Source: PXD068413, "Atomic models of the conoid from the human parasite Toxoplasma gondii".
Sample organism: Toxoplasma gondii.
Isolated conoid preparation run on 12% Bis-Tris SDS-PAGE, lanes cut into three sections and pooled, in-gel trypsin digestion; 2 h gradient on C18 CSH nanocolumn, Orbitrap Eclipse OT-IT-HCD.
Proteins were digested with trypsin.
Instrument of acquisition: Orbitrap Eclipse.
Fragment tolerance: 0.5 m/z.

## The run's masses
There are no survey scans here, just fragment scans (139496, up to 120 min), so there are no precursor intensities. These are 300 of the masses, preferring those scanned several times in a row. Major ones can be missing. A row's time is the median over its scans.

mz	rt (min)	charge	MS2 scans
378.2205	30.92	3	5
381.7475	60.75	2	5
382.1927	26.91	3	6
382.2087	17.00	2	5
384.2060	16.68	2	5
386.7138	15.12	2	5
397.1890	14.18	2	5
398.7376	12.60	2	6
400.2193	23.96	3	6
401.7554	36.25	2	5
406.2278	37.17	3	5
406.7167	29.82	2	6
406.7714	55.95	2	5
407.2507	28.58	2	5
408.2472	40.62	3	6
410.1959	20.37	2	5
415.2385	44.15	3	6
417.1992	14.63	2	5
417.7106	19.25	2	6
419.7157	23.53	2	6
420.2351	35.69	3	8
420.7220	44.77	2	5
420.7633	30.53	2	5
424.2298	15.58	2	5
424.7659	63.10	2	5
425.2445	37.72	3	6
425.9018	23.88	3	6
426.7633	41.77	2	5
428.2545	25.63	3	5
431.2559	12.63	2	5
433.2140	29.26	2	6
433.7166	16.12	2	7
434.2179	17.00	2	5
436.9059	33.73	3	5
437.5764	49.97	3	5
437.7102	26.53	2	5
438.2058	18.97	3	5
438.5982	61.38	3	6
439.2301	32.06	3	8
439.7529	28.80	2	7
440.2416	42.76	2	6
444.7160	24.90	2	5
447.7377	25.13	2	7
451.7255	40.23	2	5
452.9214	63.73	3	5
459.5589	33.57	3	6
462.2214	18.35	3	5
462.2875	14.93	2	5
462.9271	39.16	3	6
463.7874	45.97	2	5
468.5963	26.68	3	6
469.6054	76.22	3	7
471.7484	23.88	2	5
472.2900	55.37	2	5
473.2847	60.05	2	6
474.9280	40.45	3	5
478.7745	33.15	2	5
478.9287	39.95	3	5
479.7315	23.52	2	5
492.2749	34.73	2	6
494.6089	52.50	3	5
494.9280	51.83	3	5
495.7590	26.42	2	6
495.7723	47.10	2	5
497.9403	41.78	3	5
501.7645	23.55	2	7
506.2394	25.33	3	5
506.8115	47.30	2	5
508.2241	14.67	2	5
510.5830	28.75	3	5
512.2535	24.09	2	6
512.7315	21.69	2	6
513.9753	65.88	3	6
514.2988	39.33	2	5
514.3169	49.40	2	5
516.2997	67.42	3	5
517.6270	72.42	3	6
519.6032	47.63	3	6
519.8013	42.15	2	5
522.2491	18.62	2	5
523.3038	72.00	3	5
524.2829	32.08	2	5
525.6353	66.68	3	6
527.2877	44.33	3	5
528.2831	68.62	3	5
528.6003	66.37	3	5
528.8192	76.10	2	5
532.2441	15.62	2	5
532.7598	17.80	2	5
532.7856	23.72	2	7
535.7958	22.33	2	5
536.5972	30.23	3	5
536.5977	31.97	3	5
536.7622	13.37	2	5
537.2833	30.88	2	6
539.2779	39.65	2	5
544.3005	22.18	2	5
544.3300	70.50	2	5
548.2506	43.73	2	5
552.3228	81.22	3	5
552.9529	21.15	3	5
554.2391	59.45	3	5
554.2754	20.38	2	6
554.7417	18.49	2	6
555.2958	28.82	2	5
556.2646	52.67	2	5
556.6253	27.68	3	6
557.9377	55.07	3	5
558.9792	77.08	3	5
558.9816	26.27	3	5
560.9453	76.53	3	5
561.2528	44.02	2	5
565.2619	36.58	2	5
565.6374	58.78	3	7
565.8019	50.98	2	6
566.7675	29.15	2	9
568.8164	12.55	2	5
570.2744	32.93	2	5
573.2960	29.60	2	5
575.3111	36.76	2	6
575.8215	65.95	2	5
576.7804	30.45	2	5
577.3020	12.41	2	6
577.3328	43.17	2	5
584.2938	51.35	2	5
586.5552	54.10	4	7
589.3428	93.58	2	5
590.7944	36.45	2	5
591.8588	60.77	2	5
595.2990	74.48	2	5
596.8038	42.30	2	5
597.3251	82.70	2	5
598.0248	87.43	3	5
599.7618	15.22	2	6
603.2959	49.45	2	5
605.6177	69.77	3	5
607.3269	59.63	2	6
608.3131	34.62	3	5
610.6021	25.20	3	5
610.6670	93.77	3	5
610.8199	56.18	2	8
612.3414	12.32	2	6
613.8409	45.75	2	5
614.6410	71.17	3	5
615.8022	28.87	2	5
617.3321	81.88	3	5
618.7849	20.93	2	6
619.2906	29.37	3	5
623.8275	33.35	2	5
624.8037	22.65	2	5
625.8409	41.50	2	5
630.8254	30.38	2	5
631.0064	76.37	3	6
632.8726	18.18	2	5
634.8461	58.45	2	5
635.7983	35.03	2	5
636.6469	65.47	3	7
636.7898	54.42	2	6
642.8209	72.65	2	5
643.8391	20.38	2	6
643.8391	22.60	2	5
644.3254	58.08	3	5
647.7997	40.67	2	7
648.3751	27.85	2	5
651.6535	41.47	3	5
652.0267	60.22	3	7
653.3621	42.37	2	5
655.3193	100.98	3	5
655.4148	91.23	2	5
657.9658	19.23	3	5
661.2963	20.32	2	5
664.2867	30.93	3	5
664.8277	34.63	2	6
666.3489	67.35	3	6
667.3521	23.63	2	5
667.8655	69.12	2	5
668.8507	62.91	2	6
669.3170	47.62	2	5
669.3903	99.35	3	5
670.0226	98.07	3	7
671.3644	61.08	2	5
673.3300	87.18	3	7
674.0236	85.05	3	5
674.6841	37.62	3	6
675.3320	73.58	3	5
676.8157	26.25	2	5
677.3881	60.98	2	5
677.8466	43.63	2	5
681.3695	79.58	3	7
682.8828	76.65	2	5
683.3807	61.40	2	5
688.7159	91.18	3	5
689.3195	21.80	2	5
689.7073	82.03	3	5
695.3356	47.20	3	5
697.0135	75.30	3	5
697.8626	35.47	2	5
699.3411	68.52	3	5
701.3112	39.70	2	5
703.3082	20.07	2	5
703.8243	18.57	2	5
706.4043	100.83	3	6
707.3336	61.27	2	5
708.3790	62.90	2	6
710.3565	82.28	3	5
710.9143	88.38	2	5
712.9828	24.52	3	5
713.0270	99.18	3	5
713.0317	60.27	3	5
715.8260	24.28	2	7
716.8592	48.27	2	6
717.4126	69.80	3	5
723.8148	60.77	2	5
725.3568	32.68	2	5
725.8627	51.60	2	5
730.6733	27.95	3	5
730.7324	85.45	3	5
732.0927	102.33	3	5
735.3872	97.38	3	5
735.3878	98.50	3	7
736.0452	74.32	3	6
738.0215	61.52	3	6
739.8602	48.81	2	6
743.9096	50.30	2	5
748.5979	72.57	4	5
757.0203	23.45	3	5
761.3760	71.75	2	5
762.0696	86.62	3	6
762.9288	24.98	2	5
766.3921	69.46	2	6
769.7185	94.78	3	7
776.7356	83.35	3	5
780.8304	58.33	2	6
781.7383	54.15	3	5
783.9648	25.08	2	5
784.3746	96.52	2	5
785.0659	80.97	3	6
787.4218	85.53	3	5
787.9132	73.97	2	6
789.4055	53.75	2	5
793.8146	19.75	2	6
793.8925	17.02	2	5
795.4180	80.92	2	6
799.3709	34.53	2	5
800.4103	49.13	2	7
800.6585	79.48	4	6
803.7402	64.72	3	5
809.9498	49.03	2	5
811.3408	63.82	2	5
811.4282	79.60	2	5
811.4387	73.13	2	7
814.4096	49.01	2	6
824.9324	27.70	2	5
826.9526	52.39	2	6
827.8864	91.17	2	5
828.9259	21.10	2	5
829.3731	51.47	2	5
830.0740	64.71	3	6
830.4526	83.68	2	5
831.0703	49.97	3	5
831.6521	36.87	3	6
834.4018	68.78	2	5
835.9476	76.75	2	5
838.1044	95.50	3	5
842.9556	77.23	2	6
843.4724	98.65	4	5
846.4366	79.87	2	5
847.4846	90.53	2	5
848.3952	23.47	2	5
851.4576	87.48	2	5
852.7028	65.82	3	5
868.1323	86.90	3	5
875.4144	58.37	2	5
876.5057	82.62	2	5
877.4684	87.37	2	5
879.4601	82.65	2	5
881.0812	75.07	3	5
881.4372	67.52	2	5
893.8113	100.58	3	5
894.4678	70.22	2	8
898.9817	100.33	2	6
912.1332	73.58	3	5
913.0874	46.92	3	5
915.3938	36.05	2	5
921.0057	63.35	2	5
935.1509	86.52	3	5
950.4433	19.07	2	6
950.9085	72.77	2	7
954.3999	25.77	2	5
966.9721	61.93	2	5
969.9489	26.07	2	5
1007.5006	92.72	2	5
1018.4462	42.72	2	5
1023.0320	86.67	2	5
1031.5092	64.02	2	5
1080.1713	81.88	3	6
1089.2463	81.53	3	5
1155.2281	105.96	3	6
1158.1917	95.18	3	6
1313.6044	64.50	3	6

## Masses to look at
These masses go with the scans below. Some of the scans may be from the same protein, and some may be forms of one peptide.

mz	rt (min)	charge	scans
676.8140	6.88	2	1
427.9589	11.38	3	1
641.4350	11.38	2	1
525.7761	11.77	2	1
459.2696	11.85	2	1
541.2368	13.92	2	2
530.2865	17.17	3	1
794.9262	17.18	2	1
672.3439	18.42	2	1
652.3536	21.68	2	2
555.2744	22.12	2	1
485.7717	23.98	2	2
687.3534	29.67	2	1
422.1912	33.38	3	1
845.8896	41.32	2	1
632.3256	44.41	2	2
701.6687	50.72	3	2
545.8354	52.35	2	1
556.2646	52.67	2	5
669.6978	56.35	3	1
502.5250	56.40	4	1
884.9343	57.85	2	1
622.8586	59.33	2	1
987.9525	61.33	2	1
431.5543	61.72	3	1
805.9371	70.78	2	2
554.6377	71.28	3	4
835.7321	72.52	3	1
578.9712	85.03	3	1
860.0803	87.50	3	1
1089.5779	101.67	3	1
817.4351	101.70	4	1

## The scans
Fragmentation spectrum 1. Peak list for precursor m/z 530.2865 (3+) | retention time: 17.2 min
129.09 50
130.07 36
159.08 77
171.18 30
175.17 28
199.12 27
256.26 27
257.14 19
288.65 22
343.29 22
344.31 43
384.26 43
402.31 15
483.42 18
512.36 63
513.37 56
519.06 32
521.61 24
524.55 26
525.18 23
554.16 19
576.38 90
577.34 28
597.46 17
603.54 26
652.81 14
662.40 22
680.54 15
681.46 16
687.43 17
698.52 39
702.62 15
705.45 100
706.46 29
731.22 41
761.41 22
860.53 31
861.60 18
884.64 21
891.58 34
Match: KGVVVNTWEGSKER (99%)
Source protein: Ribosomal protein RPL27 (TGRH88_068330, A0A7J6K221)
Fragment matches: immonium W 159.08, y1 175.17, y5²⁺ 288.65, b4 384.26, b5 483.42, precursor-H2O³⁺ 524.55, y9²⁺ 554.16, y5 576.38, y5 iso1 577.34, b6 597.46, y10²⁺ 603.54, y11²⁺ 652.81, b7-NH3 681.46, y6-H2O 687.43, b7 698.52, y12²⁺ 702.62, y6 705.45, y6 iso1 706.46, y13²⁺ 731.22, b8 884.64, y7 891.58

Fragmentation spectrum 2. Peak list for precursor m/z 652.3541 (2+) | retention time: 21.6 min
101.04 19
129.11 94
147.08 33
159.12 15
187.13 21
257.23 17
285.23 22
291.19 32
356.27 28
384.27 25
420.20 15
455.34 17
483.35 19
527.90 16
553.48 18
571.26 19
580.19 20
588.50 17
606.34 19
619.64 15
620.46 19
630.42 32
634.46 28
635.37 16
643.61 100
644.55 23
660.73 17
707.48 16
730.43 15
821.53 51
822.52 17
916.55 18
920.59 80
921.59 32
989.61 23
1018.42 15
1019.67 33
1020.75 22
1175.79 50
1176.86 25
Compared with scan 1, this peptide measures about 285.14 Da lighter. Recurring here: scan 1's b4 and b5. Moved by the same mass, divided by the ion's charge: scan 1's y5 to 291.19 (y3 here), y6 to 420.20 (y4 here), y7 to 606.34 (y5 here), y13²⁺ to 588.50 (y11²⁺ here).
Match: KGVVVNTWEGSK (99%)
Source protein: Ribosomal protein RPL27 (TGRH88_068330, A0A7J6K221)
Fragment matches: a1 101.04, y1-H2O 129.11, y1 147.08, immonium W 159.12, a3 257.23, b3 285.23, y3 291.19, a4 356.27, b4 384.27, y4 420.20, a5 455.34, b5 483.35, y11²⁺ 588.50, y5 606.34, precursor-H2O²⁺ 643.61, y6 707.48, y7 821.53, y7 iso1 822.52, y8 920.59, y8 iso1 921.59, y9 1019.67, y9 iso1 1020.75, y11 1175.79, y11 iso1 1176.86

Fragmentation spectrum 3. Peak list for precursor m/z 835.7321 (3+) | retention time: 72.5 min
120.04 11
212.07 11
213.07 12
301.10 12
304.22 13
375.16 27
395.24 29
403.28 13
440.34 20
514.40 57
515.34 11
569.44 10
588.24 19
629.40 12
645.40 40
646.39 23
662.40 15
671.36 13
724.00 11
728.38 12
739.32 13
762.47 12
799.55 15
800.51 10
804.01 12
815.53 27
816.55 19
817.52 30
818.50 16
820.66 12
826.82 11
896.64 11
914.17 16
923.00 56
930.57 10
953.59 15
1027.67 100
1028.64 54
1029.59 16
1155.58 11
Match: AYC(+57.02)APVPSAFASQQPN(+0.98)GLGGEAGVR (80%)
Source protein: Uncharacterized protein (TGME49_211060, A0A125YZK0), if the peptide is right
Fragment matches: immonium F 120.04, b3 395.24, y11²⁺ 514.40, y12-H2O²⁺ 569.44, y7 645.40, b6 662.40, y9 815.53, y10 930.57, y11 1027.67, y11 iso1 1028.64, y12 1155.58

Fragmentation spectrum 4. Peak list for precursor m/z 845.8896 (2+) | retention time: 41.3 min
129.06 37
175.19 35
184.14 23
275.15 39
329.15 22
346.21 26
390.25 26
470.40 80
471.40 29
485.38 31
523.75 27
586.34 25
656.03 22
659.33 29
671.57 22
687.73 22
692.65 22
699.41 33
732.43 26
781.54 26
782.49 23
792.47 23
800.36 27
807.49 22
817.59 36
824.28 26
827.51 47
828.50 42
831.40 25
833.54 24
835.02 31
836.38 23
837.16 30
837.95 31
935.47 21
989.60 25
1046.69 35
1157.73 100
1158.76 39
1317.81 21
Match: GC(+57.02)GVC(+57.02)PAGTVC(+57.02)SPALGK (99%)
Source protein: Bacterial alpha-2-macroglobulin MG10 domain-containing protein (TGME49_215910, A0A125YHY7)
Fragment matches: y1-H2O 129.06, b3 275.15, a4 346.21, y5 485.38, y13²⁺ 659.33, y7 732.43, y16²⁺ 817.59, y8 831.40, precursor-H2O²⁺ 837.16, y10 989.60, y12 1157.73, y12 iso1 1158.76, y13 1317.81

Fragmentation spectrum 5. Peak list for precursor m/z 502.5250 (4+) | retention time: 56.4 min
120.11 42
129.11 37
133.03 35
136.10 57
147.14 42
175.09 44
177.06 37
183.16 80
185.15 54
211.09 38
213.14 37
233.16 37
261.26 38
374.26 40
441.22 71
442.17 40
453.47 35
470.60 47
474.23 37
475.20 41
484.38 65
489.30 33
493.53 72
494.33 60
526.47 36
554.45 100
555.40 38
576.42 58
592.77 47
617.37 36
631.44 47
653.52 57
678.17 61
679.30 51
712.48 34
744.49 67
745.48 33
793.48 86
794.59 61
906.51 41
Match: RNVAIVGIDAVQFHEPNK (99%)
Source protein: poly(ADP-ribose) glycohydrolase (TGME49_280380, A0A125YTH0)
Fragment matches: immonium F 120.11, a1 or y1-H2O 129.11, b2²⁺ 136.10, y1 147.14, y2 261.26, b4 441.22, b5 554.45, b5 iso1 555.40, y10²⁺ 592.77, b6 653.52, y12²⁺ 678.17

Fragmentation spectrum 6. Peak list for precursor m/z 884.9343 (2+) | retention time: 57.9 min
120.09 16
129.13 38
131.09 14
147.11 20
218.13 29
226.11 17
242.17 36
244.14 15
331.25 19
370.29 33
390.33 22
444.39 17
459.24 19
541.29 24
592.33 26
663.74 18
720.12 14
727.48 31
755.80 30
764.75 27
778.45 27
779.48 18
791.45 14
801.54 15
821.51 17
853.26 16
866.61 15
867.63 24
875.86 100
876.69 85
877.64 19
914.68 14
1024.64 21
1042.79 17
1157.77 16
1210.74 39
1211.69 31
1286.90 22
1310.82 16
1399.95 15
Match: QSDKVADFVWSDGSVK selected as M+1 (99%)
Source protein: poly(ADP-ribose) glycohydrolase (TGME49_280380, A0A125YTH0)
Fragment matches: immonium F 120.09, y1-H2O 129.13, y1 147.11, b3 331.25, y4 390.33, b4 459.24, b5-NH3 541.29, y6 592.33, b7-NH3 727.48, y7 778.45, precursor-H2O²⁺ 875.86, y9 1024.64, y11 1210.74, y11 iso1 1211.69

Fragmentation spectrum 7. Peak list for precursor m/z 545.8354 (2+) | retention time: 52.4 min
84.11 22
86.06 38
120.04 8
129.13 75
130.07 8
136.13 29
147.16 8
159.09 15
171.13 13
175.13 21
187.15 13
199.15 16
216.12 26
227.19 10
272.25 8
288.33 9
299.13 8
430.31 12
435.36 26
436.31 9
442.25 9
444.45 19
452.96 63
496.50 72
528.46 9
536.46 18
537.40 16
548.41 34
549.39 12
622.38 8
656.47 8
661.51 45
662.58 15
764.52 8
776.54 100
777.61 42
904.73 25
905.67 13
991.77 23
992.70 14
Match: VSKDLLFLR (99%)
Source protein: Ribosomal protein RPL27 (TGRH88_068330, A0A7J6K221)
Fragment matches: immonium L/I 86.06, immonium F 120.04, a2 159.09, y1 175.13, b2 187.15, b5²⁺ 272.25, y2 288.33, b4 430.31, y3 435.36, y3 iso1 436.31, y7²⁺ 452.96, y8²⁺ 496.50, y4 548.41, y4 iso1 549.39, b6 656.47, y5 661.51, y5 iso1 662.58, y6 776.54, y6 iso1 777.61, y7 904.73, y7 iso1 905.67, y8 991.77, y8 iso1 992.70

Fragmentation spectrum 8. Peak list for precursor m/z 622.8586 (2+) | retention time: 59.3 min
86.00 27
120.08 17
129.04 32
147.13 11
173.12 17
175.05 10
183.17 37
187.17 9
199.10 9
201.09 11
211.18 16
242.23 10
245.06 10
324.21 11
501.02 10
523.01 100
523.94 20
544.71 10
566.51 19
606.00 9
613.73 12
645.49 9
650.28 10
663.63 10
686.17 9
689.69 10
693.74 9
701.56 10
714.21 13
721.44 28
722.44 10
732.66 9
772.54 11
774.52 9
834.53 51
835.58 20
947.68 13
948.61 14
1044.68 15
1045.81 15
Match: LSPLLADSSLTK (99%)
Source protein: AP2 domain transcription factor AP2XII-1 (AP2XII1, S8EQW3)
Fragment matches: y1-H2O 129.04, y1 147.13, a2 173.12, b2-H2O 183.17, b2 201.09, y10²⁺ 523.01, y11²⁺ 566.51, precursor-H2O²⁺ 613.73, y6 650.28, y7 721.44, y7 iso1 722.44, y8 834.53, y8 iso1 835.58, y9 947.68, y10 1044.68

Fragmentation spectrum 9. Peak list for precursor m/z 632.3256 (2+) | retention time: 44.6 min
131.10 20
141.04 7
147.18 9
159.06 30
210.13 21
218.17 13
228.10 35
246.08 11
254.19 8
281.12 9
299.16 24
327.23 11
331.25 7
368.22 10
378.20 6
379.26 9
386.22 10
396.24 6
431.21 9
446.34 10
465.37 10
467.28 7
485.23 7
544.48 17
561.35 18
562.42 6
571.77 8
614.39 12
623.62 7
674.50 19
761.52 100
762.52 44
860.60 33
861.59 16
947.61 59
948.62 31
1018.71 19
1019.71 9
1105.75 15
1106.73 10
Match: GTSASVSIDDIAK (99%)
Source protein: poly(ADP-ribose) glycohydrolase (TGME49_280380, A0A125YTH0)
Fragment matches: a2 131.10, b2-H2O 141.04, y1 147.18, b2 159.06, a3 or y2 218.17, b3-H2O 228.10, b3 246.08, b4-H2O 299.16, y3 331.25, b5-H2O 386.22, y4 446.34, y9-H2O²⁺ 465.37, b6-H2O 485.23, y11-H2O²⁺ or y5-NH3 544.48, y5 561.35, precursor-H2O²⁺ 623.62, y6 674.50, y7 761.52, y7 iso1 762.52, y8 860.60, y8 iso1 861.59, y9 947.61, y9 iso1 948.62, y10 1018.71, y10 iso1 1019.71, y11 1105.75, y11 iso1 1106.73

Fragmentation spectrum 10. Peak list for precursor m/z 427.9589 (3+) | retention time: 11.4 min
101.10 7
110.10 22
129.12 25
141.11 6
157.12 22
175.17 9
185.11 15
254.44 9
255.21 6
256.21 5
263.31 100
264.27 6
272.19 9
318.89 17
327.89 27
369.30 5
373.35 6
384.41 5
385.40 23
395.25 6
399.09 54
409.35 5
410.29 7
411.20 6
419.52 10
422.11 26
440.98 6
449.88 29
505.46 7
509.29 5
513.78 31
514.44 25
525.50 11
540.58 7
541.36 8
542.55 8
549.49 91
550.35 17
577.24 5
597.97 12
Match: RDLKVLAILLK (98%)
Source protein: TBC domain-containing protein (TGME49_261200, S8GLW6)
Fragment matches: a1 or y1-H2O 129.12, b2 272.19, y3 373.35, b3 or y7²⁺ 385.40, b7²⁺ 399.09, precursor-H2O³⁺ 422.11

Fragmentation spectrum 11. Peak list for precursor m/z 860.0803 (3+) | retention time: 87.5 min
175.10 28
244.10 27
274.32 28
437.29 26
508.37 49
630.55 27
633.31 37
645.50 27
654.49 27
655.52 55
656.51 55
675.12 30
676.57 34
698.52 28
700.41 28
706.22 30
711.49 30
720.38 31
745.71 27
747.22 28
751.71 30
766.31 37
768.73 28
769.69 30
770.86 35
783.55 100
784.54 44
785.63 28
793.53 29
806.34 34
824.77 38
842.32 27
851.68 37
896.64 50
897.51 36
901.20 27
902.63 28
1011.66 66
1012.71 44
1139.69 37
Match: AVGYELFNEGGSSGAQDIQFAYVR (90%)
Source protein: ATPase, AFG1 family protein (TGME49_217020, A0A125YK82)
Fragment matches: y1 175.10, y2 274.32, y3 437.29, y4 508.37, b6 633.31, y5 655.52, b13²⁺ 656.51, b15-H2O²⁺ 711.49, b15²⁺ 720.38, y6 783.55, b17²⁺ 842.32, y7 896.64, y7 iso1 897.51, y8 1011.66, y8 iso1 1012.71, y9 1139.69

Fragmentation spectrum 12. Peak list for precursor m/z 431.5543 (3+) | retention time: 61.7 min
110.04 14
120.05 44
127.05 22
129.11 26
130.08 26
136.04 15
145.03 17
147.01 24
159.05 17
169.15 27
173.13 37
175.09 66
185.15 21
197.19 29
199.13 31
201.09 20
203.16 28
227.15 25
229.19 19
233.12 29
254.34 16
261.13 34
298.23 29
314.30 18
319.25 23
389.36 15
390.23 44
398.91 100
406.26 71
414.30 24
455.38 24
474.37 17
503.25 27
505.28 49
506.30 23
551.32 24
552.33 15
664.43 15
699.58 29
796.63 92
Match: GDPYELIVSGSR (90%)
Source protein: poly(ADP-ribose) glycohydrolase (TGME49_280380, A0A125YTH0)
Fragment matches: immonium Y 136.04, a2 145.03, b2 173.13, y1 175.09, y3 319.25, y4 406.26, y5 505.28

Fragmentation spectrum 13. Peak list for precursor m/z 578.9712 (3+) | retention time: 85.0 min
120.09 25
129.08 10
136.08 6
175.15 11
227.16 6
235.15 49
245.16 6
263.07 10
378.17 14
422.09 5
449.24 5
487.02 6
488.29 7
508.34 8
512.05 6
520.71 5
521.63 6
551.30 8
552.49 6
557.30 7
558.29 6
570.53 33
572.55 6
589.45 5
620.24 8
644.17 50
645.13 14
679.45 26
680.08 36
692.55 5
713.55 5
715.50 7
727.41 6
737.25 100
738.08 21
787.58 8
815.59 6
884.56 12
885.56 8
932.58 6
Match: DFDAFVRPPGLTPFR (99%)
Source protein: AP2 domain transcription factor AP2XII-1 (AP2XII1, S8EQW3)
Fragment matches: immonium F 120.09, y1 175.15, a2 235.15, b2-H2O 245.16, b2 263.07, b3 378.17, b4 449.24, y10²⁺ 570.53, y11²⁺ 644.17, y12²⁺ 679.45, y13²⁺ 737.25, y7 787.58, y8 884.56, y8 iso1 885.56

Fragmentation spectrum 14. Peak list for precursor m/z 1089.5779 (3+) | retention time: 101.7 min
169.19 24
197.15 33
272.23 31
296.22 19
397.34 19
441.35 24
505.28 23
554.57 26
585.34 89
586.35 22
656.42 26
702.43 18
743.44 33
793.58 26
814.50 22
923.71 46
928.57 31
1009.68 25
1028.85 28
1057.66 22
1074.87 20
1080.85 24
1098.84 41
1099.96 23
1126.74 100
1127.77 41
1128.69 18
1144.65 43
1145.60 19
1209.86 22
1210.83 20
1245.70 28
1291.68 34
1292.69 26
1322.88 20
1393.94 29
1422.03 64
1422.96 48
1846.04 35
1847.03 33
Match: GRQPIAAVFSVPVVPLGSSLFSENASAPSEPR (90%)
Source protein: Bacterial alpha-2-macroglobulin MG10 domain-containing protein (TGME49_215910, A0A125YHY7)
Fragment matches: b2-NH3 197.15, y2 272.23, b8²⁺ 397.34, y5 585.34, y5 iso1 586.35, y6 656.42, y7 743.44, b8 793.58, y8 814.50, y18²⁺ 923.71, y9 928.57, b10-H2O 1009.68, y10 1057.66, b11 1126.74, b11 iso1 1127.77, y11 1144.65, y11 iso1 1145.60, y12 1291.68, y12 iso1 1292.69, b13 1322.88, a14 1393.94, b14 1422.03, b14 iso1 1422.96, y18 1846.04, y18 iso1 1847.03

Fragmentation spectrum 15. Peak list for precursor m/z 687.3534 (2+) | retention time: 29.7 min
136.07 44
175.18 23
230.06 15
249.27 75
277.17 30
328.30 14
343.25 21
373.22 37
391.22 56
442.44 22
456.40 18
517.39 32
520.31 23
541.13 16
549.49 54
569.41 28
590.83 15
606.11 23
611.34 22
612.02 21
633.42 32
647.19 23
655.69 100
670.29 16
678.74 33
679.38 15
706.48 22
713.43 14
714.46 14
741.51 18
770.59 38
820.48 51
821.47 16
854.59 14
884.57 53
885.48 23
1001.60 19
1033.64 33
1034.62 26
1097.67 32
Match: YINVNHLM(+15.99)PTR (99%)
Source protein: Ribosomal protein RPL27 (TGRH88_068330, A0A7J6K221)
Fragment matches: y1 175.18, a2 249.27, b2 277.17, y3 or b3-H2O 373.22, b3 391.22, y4 520.31, y9²⁺ 549.49, y10²⁺ 606.11, y5 633.42, precursor-H2O²⁺ 678.74, a6 713.43, b6 741.51, y6 770.59, b7 854.59, y7 884.57, y7 iso1 885.48, b8 1001.60, y9 1097.67

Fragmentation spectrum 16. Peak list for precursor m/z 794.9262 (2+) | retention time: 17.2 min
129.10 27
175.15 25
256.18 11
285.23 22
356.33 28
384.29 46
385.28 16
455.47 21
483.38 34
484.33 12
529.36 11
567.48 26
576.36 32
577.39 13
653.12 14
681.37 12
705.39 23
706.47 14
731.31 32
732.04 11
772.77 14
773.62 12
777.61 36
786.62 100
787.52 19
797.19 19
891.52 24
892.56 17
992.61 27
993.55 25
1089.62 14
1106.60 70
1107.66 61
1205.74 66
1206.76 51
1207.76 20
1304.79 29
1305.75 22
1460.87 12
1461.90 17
The same neutral mass as scan 1, in a different charge state and at about the same time. Recurring here: that scan's b4, b5, y1, y5, y6, y7, y11²⁺ and y13²⁺.
Match: KGVVVNTWEGSKER (99%)
Source protein: Ribosomal protein RPL27 (TGRH88_068330, A0A7J6K221)
Fragment matches: y1 175.15, b3 285.23, a4 356.33, b4 384.29, b4 iso1 385.28, a5 455.47, b5 483.38, b5 iso1 484.33, y5 576.36, y5 iso1 577.39, y11²⁺ 653.12, b7-NH3 681.37, y6 705.39, y13²⁺ 731.31, y7 891.52, y7 iso1 892.56, y8 992.61, y9-NH3 1089.62, y9 1106.60, y9 iso1 1107.66, y10 1205.74, y10 iso1 1206.76, y11 1304.79, y11 iso1 1305.75, y13 1460.87

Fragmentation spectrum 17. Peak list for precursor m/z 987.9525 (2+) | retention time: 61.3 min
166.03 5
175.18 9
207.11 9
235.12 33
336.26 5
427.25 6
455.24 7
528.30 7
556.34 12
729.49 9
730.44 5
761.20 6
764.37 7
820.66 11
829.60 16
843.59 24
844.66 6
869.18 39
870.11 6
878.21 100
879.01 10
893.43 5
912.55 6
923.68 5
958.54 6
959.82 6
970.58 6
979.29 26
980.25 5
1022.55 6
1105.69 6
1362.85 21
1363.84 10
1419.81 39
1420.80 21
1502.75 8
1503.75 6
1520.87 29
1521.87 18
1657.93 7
Match: GYPHTGPC(+57.02)FDNPC(+57.02)AILR (99%)
Source protein: poly(ADP-ribose) glycohydrolase (TGME49_280380, A0A125YTH0)
Fragment matches: y1 175.18, a4 427.25, b4 455.24, a5 528.30, b5 556.34, y6 729.49, y6 iso1 730.44, y13²⁺ 761.20, y14-H2O²⁺ 820.66, y14²⁺ 829.60, y7 843.59, y7 iso1 844.66, y15-H2O²⁺ 869.18, y15²⁺ 878.21, y8 958.54, y16²⁺ 959.82, precursor-H2O²⁺ 979.29, y9 1105.69, y11 1362.85, y11 iso1 1363.84, y12 1419.81, y12 iso1 1420.80, y13-H2O 1502.75, y13 1520.87, y13 iso1 1521.87, y14 1657.93

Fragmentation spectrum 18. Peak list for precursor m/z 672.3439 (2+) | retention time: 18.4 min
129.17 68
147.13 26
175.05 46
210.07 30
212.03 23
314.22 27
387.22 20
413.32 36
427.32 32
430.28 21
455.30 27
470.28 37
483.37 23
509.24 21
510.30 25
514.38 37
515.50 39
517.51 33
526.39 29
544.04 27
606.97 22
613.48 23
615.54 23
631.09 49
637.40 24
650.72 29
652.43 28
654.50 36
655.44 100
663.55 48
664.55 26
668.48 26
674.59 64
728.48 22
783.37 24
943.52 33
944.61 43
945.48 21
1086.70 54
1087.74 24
Match: KEGPATEEDIVR (99%)
Source protein: Uncharacterized protein (TGME49_318550, A0A125YHB1)
Fragment matches: y1 175.05, y3 387.22, a5 455.30, b5 483.37, y9²⁺ 515.50, y10²⁺ 544.04, y5 631.09, precursor-H2O²⁺ 663.55, y10 1086.70, y10 iso1 1087.74

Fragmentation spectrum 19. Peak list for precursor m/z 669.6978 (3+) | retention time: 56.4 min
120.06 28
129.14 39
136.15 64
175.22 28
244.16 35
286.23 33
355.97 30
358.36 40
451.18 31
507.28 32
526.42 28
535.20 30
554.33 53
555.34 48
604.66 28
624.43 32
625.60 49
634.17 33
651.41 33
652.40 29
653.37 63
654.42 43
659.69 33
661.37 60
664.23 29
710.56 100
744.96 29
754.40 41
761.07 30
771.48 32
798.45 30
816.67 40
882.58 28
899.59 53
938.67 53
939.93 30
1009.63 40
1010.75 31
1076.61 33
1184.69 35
Match: RNVAIVGIDAVQFHEPNK (99%)
Source protein: poly(ADP-ribose) glycohydrolase (TGME49_280380, A0A125YTH0)
Fragment matches: immonium F 120.06, a1 or y1-H2O 129.14, b2²⁺ 136.15, b7²⁺ 355.97, y3 358.36, a5 or y9-H2O²⁺ 526.42, y9²⁺ 535.20, y5 624.43, b6 653.37, b7 710.56, b14²⁺ 761.07, y6 771.48, b15-H2O²⁺ 816.67, y7-NH3 882.58, y7 899.59, b9 938.67, b10 1009.63, b10 iso1 1010.75, y10 1184.69

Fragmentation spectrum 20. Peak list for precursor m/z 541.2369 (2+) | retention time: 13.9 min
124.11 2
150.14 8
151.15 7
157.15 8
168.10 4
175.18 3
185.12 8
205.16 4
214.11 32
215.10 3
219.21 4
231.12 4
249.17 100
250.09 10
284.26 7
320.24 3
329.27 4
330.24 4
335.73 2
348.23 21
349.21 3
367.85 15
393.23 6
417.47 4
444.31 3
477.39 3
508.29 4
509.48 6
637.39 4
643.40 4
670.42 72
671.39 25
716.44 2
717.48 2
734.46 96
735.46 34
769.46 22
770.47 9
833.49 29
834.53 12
Match: TM(+15.99)VPEDAM(+15.99)R (99%)
Source protein: Ribosomal protein RPL27 (TGRH88_068330, A0A7J6K221)
Fragment matches: y1-H2O 157.15, y1 175.18, b2-H2O 231.12, b2 249.17, a3 320.24, b3 348.23, y6²⁺ 367.85, y3 393.23, y4 508.29, y5 637.39, y6-H2O 716.44, y6 734.46, y6 iso1 735.46, y7 833.49, y7 iso1 834.53

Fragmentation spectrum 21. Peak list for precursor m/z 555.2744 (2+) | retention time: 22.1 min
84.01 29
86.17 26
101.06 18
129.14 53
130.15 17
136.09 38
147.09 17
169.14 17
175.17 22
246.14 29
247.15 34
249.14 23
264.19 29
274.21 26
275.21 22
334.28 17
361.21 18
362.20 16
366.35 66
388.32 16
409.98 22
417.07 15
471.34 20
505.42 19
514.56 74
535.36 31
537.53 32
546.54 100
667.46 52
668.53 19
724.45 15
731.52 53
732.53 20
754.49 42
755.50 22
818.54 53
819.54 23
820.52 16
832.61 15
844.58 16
Match: QYSPVM(+15.99)VNR (99%)
Source protein: poly(ADP-ribose) glycohydrolase (TGME49_280380, A0A125YTH0)
Fragment matches: a1 101.06, immonium Y 136.09, y1 175.17, a2 264.19, b2-H2O 274.21, b3-H2O 361.21, y6²⁺ 366.35, y3 388.32, y7²⁺ 409.98, y4 535.36, precursor-H2O²⁺ 546.54, y6 731.52, y6 iso1 732.53, y7 818.54, y7 iso1 819.54

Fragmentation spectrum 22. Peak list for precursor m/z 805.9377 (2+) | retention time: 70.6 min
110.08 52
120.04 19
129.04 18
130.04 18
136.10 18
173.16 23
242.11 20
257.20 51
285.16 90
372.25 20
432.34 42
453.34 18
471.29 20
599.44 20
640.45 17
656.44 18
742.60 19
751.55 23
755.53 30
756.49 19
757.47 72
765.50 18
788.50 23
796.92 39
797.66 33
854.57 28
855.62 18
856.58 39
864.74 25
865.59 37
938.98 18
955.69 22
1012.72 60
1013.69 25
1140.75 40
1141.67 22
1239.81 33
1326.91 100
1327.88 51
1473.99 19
Match: HFSVQGVVPLDSLGR (99%)
Source protein: poly(ADP-ribose) glycohydrolase (TGME49_280380, A0A125YTH0)
Fragment matches: immonium F 120.04, a2 257.20, b2 285.16, b3 372.25, y4 432.34, b4-H2O 453.34, b4 471.29, b5 599.44, b6 656.44, b7 755.53, y7 757.47, precursor-H2O²⁺ 796.92, b8 854.57, b8 iso1 855.62, y8 856.58, y9 955.69, y10 1012.72, y10 iso1 1013.69, y11 1140.75, y11 iso1 1141.67, y12 1239.81, y13 1326.91, y13 iso1 1327.88, y14 1473.99

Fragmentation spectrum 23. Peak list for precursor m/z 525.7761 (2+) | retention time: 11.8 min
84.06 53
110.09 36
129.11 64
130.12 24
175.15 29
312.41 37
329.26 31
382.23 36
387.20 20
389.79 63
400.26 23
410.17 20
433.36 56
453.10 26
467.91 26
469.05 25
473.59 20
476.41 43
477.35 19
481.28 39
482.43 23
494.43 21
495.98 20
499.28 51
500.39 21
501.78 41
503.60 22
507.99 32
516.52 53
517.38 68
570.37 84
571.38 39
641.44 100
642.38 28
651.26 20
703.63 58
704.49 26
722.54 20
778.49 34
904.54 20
Match: GGASHAAVAPGR (99%)
Source protein: AP2 domain transcription factor AP2XII-1 (AP2XII1, S8EQW3)
Fragment matches: immonium H 110.09, y1 175.15, y3 329.26, y4-H2O or a5 382.23, y8²⁺ 389.79, y4 400.26, b5 410.17, y9²⁺ 433.36, b6 481.28, y5 499.28, y5 iso1 500.39, precursor-H2O²⁺ 516.52, y6 570.37, y6 iso1 571.38, y7 641.44, y7 iso1 642.38, b8 651.26, b9 722.54, y8 778.49

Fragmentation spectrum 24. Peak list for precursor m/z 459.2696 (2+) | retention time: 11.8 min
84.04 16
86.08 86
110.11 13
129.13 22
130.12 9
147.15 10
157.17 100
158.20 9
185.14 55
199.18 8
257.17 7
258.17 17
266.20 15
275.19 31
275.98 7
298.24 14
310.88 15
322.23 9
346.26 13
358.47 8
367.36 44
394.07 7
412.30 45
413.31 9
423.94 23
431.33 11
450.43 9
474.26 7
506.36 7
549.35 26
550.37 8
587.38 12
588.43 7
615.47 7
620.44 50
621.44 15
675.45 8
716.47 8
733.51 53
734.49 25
Match: ALLAHHQK (99%)
Source protein: poly(ADP-ribose) glycohydrolase (TGME49_280380, A0A125YTH0)
Fragment matches: immonium L/I 86.08, immonium H 110.11, y1-H2O 129.13, y1 147.15, a2 157.17, b2 185.14, y2-H2O 257.17, y2-NH3 258.17, y2 275.19, b3 298.24, y5²⁺ 310.88, b6²⁺ 322.23, y6²⁺ 367.36, y3 412.30, y3 iso1 413.31, y7²⁺ 423.94, precursor-H2O²⁺ 450.43, b5 506.36, y4 549.35, y4 iso1 550.37, a6 615.47, y5 620.44, y5 iso1 621.44, y6-NH3 716.47, y6 733.51, y6 iso1 734.49

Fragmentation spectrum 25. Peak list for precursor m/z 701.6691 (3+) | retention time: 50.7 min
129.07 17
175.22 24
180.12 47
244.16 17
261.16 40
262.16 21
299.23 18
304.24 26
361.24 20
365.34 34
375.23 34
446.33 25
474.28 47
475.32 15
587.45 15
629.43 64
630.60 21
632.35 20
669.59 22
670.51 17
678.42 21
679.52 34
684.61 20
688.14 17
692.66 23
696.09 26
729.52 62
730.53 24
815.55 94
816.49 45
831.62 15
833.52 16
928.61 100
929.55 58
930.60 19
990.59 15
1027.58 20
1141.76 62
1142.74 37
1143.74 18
Relative to scan 17, the neutral mass is about 128.10 Da heavier. The peaks in common include scan 17's y1 and y6. Shifted by that mass: that scan's b5 to 684.61 (b6 here).
Match: KGYPHTGPC(+57.02)FDNPC(+57.02)AILR (90%)
Source protein: poly(ADP-ribose) glycohydrolase (TGME49_280380, A0A125YTH0)
Fragment matches: y1 175.22, y6²⁺ 365.34, b4 446.33, y5 632.35, b6 684.61, b12²⁺ 688.14, precursor-H2O³⁺ 696.09, y6 729.52, y6 iso1 730.53

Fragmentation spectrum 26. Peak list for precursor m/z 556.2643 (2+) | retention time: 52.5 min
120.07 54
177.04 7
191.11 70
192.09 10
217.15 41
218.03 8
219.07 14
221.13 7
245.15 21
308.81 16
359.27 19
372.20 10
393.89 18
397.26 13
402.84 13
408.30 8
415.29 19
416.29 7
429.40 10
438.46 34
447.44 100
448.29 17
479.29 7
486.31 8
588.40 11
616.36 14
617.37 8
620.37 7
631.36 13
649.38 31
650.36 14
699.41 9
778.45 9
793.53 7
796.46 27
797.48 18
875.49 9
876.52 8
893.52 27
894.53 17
Match: AFPFYAHTSA (99%)
Source protein: Uncharacterized protein (TGME49_211060, A0A125YZK0)
Fragment matches: immonium F 120.07, y2 177.04, a2 191.11, b2 219.07, y4-H2O 397.26, y4 415.29, y4 iso1 416.29, y8-H2O²⁺ 438.46, y8²⁺ 447.44, y5 486.31, y6-H2O 631.36, y6 649.38, y6 iso1 650.36, y7-H2O 778.45, y7 796.46, y7 iso1 797.48, y8-H2O 875.49, y8 893.52, y8 iso1 894.53

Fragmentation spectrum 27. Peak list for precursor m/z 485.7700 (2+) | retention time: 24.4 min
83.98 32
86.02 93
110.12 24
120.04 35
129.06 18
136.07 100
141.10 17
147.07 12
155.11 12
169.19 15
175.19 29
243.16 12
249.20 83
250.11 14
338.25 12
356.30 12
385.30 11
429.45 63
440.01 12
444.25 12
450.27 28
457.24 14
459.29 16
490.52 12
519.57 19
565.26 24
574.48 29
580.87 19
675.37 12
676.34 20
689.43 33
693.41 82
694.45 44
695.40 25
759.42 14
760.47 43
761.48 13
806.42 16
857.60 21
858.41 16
Match: IPADAALGSR (80%)
Source protein: Bacterial alpha-2-macroglobulin MG10 domain-containing protein (TGME49_215910, A0A125YHY7), if the peptide is right
Fragment matches: y1 175.19, y9²⁺ 429.45, b5-H2O 450.27, y6 574.48, y7 689.43, y8 760.47, y8 iso1 761.48, y9 857.60

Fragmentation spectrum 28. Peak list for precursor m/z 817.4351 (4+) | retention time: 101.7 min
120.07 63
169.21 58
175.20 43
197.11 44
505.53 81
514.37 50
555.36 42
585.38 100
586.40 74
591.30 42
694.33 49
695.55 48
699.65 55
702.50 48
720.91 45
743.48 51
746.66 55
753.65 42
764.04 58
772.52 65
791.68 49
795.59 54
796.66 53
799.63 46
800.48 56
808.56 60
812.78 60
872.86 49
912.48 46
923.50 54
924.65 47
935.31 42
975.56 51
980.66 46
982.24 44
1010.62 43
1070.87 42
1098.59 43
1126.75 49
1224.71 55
Same neutral mass as scan 14, at another charge and at about the same time. The peaks in common include scan 14's b11, y5, y7 and y18²⁺.
Match: GRQPIAAVFSVPVVPLGSSLFSENASAPSEPR (90%)
Source protein: Bacterial alpha-2-macroglobulin MG10 domain-containing protein (TGME49_215910, A0A125YHY7)
Fragment matches: immonium F 120.07, y1 175.20, b10²⁺ 514.37, y5 585.38, b7 694.33, y7 743.48, y14²⁺ 746.66, y18²⁺ 923.50, y31³⁺ or y21²⁺ 1070.87, b11 1126.75

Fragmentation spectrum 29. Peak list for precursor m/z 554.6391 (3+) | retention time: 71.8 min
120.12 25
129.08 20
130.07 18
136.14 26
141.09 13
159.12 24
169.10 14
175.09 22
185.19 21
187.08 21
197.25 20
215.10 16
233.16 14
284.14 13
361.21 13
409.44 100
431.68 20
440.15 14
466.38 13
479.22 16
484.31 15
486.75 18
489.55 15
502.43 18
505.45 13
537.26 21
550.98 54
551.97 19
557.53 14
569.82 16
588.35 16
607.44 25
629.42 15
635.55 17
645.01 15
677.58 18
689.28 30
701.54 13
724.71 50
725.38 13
Match: LTAYLPADPEIFRR (98%)
Source protein: Bacterial alpha-2-macroglobulin MG10 domain-containing protein (TGME49_215910, A0A125YHY7)
Fragment matches: immonium F 120.12, immonium Y 136.14, y1 175.09, a2 187.08, b2 215.10, y6²⁺ 409.44, y8²⁺ 502.43, y9²⁺ 550.98, y10²⁺ 607.44, y12²⁺ 724.71

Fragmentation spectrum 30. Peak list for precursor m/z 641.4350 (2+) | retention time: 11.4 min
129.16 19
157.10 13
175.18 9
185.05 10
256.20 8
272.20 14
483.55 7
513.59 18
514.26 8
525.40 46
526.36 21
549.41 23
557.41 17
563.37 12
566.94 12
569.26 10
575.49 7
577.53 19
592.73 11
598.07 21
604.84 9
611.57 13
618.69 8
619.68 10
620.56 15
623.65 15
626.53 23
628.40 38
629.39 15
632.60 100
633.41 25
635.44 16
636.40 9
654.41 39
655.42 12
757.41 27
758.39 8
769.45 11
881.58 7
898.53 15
Match: RDLKVLAILLK (90%)
Source protein: TBC domain-containing protein (TGME49_261200, S8GLW6)
Fragment matches: a1 or y1-H2O 129.16, b2 272.20, b4 513.59, y5 557.41, y10²⁺ 563.37, precursor-H2O²⁺ 632.60, y7 769.45, a8 881.58

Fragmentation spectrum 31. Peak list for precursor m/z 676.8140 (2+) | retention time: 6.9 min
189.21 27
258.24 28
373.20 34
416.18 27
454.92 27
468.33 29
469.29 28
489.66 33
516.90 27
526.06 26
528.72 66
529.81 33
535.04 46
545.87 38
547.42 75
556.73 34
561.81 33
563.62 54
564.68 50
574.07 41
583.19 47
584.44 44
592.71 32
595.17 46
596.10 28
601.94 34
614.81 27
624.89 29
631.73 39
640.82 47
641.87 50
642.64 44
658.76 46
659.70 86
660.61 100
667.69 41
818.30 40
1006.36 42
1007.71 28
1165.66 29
Match: TSSASTASGETPEK (90%)
Source protein: AP2 domain transcription factor AP2XII-1 (AP2XII1, S8EQW3)
Fragment matches: b2 189.21, b3-H2O or y2-H2O 258.24, y3 373.20, b5-H2O 416.18, b6 535.04, y12²⁺ 583.19, precursor-H2O²⁺ 667.69, y8 818.30, y10 1006.36

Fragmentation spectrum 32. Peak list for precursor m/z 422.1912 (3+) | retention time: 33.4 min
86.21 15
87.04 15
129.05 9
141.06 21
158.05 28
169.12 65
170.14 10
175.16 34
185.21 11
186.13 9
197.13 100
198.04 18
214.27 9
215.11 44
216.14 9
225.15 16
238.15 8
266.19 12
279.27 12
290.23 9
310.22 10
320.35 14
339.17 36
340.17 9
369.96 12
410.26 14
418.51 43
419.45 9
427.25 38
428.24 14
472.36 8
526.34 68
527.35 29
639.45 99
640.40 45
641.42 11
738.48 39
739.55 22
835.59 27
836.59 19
Match: NEGGATGTSGEQR selected as M+1 (20%); else GDTSGDASGVGWR (10%)
Different peptides fit this precursor.
Source protein: AP2 domain transcription factor AP2XII-1 (AP2XII1, S8EQW3), if the peptide is right
Fragment matches (first sequence): y1-NH3 158.05, y1 175.16, b5²⁺ 215.11, y6²⁺ 339.17, y8²⁺ 418.51, y8 835.59, y8 iso1 836.59

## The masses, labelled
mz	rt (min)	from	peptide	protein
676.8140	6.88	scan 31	TSSASTASGETPEK	AP2XII1
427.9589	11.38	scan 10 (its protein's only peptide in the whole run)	RDLKVLAILLK	TBC domain-containing protein (S8GLW6) (rests on one peptide)
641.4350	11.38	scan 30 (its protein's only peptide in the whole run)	RDLKVLAILLK	TBC domain-containing protein (S8GLW6) (rests on one peptide)
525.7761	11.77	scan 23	GGASHAAVAPGR	AP2XII1
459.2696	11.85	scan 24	ALLAHHQK	poly(ADP-ribose) glycohydrolase (A0A125YTH0)
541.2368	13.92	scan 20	TM(+15.99)VPEDAM(+15.99)R	Ribosomal protein RPL27 (A0A7J6K221)
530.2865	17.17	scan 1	KGVVVNTWEGSKER	Ribosomal protein RPL27 (A0A7J6K221)
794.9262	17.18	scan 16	KGVVVNTWEGSKER	Ribosomal protein RPL27 (A0A7J6K221)
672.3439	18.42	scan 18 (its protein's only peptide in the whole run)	KEGPATEEDIVR	Uncharacterized protein (A0A125YHB1) (rests on one peptide)
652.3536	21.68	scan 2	KGVVVNTWEGSK	Ribosomal protein RPL27 (A0A7J6K221)
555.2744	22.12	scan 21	QYSPVM(+15.99)VNR	poly(ADP-ribose) glycohydrolase (A0A125YTH0)
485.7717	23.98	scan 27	IPADAALGSR (uncertain)	Bacterial alpha-2-macroglobulin MG10 domain-containing protein (A0A125YHY7), if the peptide is right
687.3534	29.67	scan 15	YINVNHLM(+15.99)PTR	Ribosomal protein RPL27 (A0A7J6K221)
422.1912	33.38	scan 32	NEGGATGTSGEQR selected as M+1 (only a guess)	AP2XII1, if the peptide is right
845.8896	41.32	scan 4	GC(+57.02)GVC(+57.02)PAGTVC(+57.02)SPALGK	Bacterial alpha-2-macroglobulin MG10 domain-containing protein (A0A125YHY7)
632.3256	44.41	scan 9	GTSASVSIDDIAK	poly(ADP-ribose) glycohydrolase (A0A125YTH0)
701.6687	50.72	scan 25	KGYPHTGPC(+57.02)FDNPC(+57.02)AILR	poly(ADP-ribose) glycohydrolase (A0A125YTH0)
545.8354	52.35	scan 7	VSKDLLFLR	Ribosomal protein RPL27 (A0A7J6K221)
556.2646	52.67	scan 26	AFPFYAHTSA	Uncharacterized protein (A0A125YZK0)
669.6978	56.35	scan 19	RNVAIVGIDAVQFHEPNK	poly(ADP-ribose) glycohydrolase (A0A125YTH0)
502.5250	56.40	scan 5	RNVAIVGIDAVQFHEPNK	poly(ADP-ribose) glycohydrolase (A0A125YTH0)
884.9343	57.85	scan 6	QSDKVADFVWSDGSVK selected as M+1	poly(ADP-ribose) glycohydrolase (A0A125YTH0)
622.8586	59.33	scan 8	LSPLLADSSLTK	AP2XII1
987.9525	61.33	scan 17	GYPHTGPC(+57.02)FDNPC(+57.02)AILR	poly(ADP-ribose) glycohydrolase (A0A125YTH0)
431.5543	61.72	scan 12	GDPYELIVSGSR	poly(ADP-ribose) glycohydrolase (A0A125YTH0)
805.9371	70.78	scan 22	HFSVQGVVPLDSLGR	poly(ADP-ribose) glycohydrolase (A0A125YTH0)
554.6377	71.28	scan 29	LTAYLPADPEIFRR	Bacterial alpha-2-macroglobulin MG10 domain-containing protein (A0A125YHY7)
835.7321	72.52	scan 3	AYC(+57.02)APVPSAFASQQPN(+0.98)GLGGEAGVR (uncertain)	Uncharacterized protein (A0A125YZK0), if the peptide is right
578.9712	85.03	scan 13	DFDAFVRPPGLTPFR	AP2XII1
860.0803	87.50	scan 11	AVGYELFNEGGSSGAQDIQFAYVR	ATPase, AFG1 family protein (A0A125YK82)
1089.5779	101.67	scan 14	GRQPIAAVFSVPVVPLGSSLFSENASAPSEPR	Bacterial alpha-2-macroglobulin MG10 domain-containing protein (A0A125YHY7)
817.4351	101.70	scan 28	GRQPIAAVFSVPVVPLGSSLFSENASAPSEPR	Bacterial alpha-2-macroglobulin MG10 domain-containing protein (A0A125YHY7)

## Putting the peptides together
- Scans 1, 2, 7, 15, 16 and 20: 5 peptides of Ribosomal protein RPL27 (TGRH88_068330, A0A7J6K221). These scans cover residues 22-35, 73-83, 94-102 and 133-141 of its 146 residues.
- Scans 4, 14, 28 and 29: 3 peptides of Bacterial alpha-2-macroglobulin MG10 domain-containing protein (TGME49_215910, A0A125YHY7). These scans cover residues 86-117, 2315-2328 and 3010-3026 of its 3029 residues. Scan 27 may belong here too.
- Scans 5, 6, 9, 12, 17, 19, 21, 22, 24 and 25: 9 peptides of poly(ADP-ribose) glycohydrolase (TGME49_280380, A0A125YTH0). These scans cover residues 33-50, 175-182, 264-292, 398-439 and 450-461 of its 553 residues.
- Scans 8, 13, 23 and 31: 4 peptides of AP2 domain transcription factor AP2XII-1 (AP2XII1, S8EQW3). These scans cover residues 413-427, 1401-1412, 1626-1637 and 2146-2159 of its 2282 residues. Scan 32 may belong here too.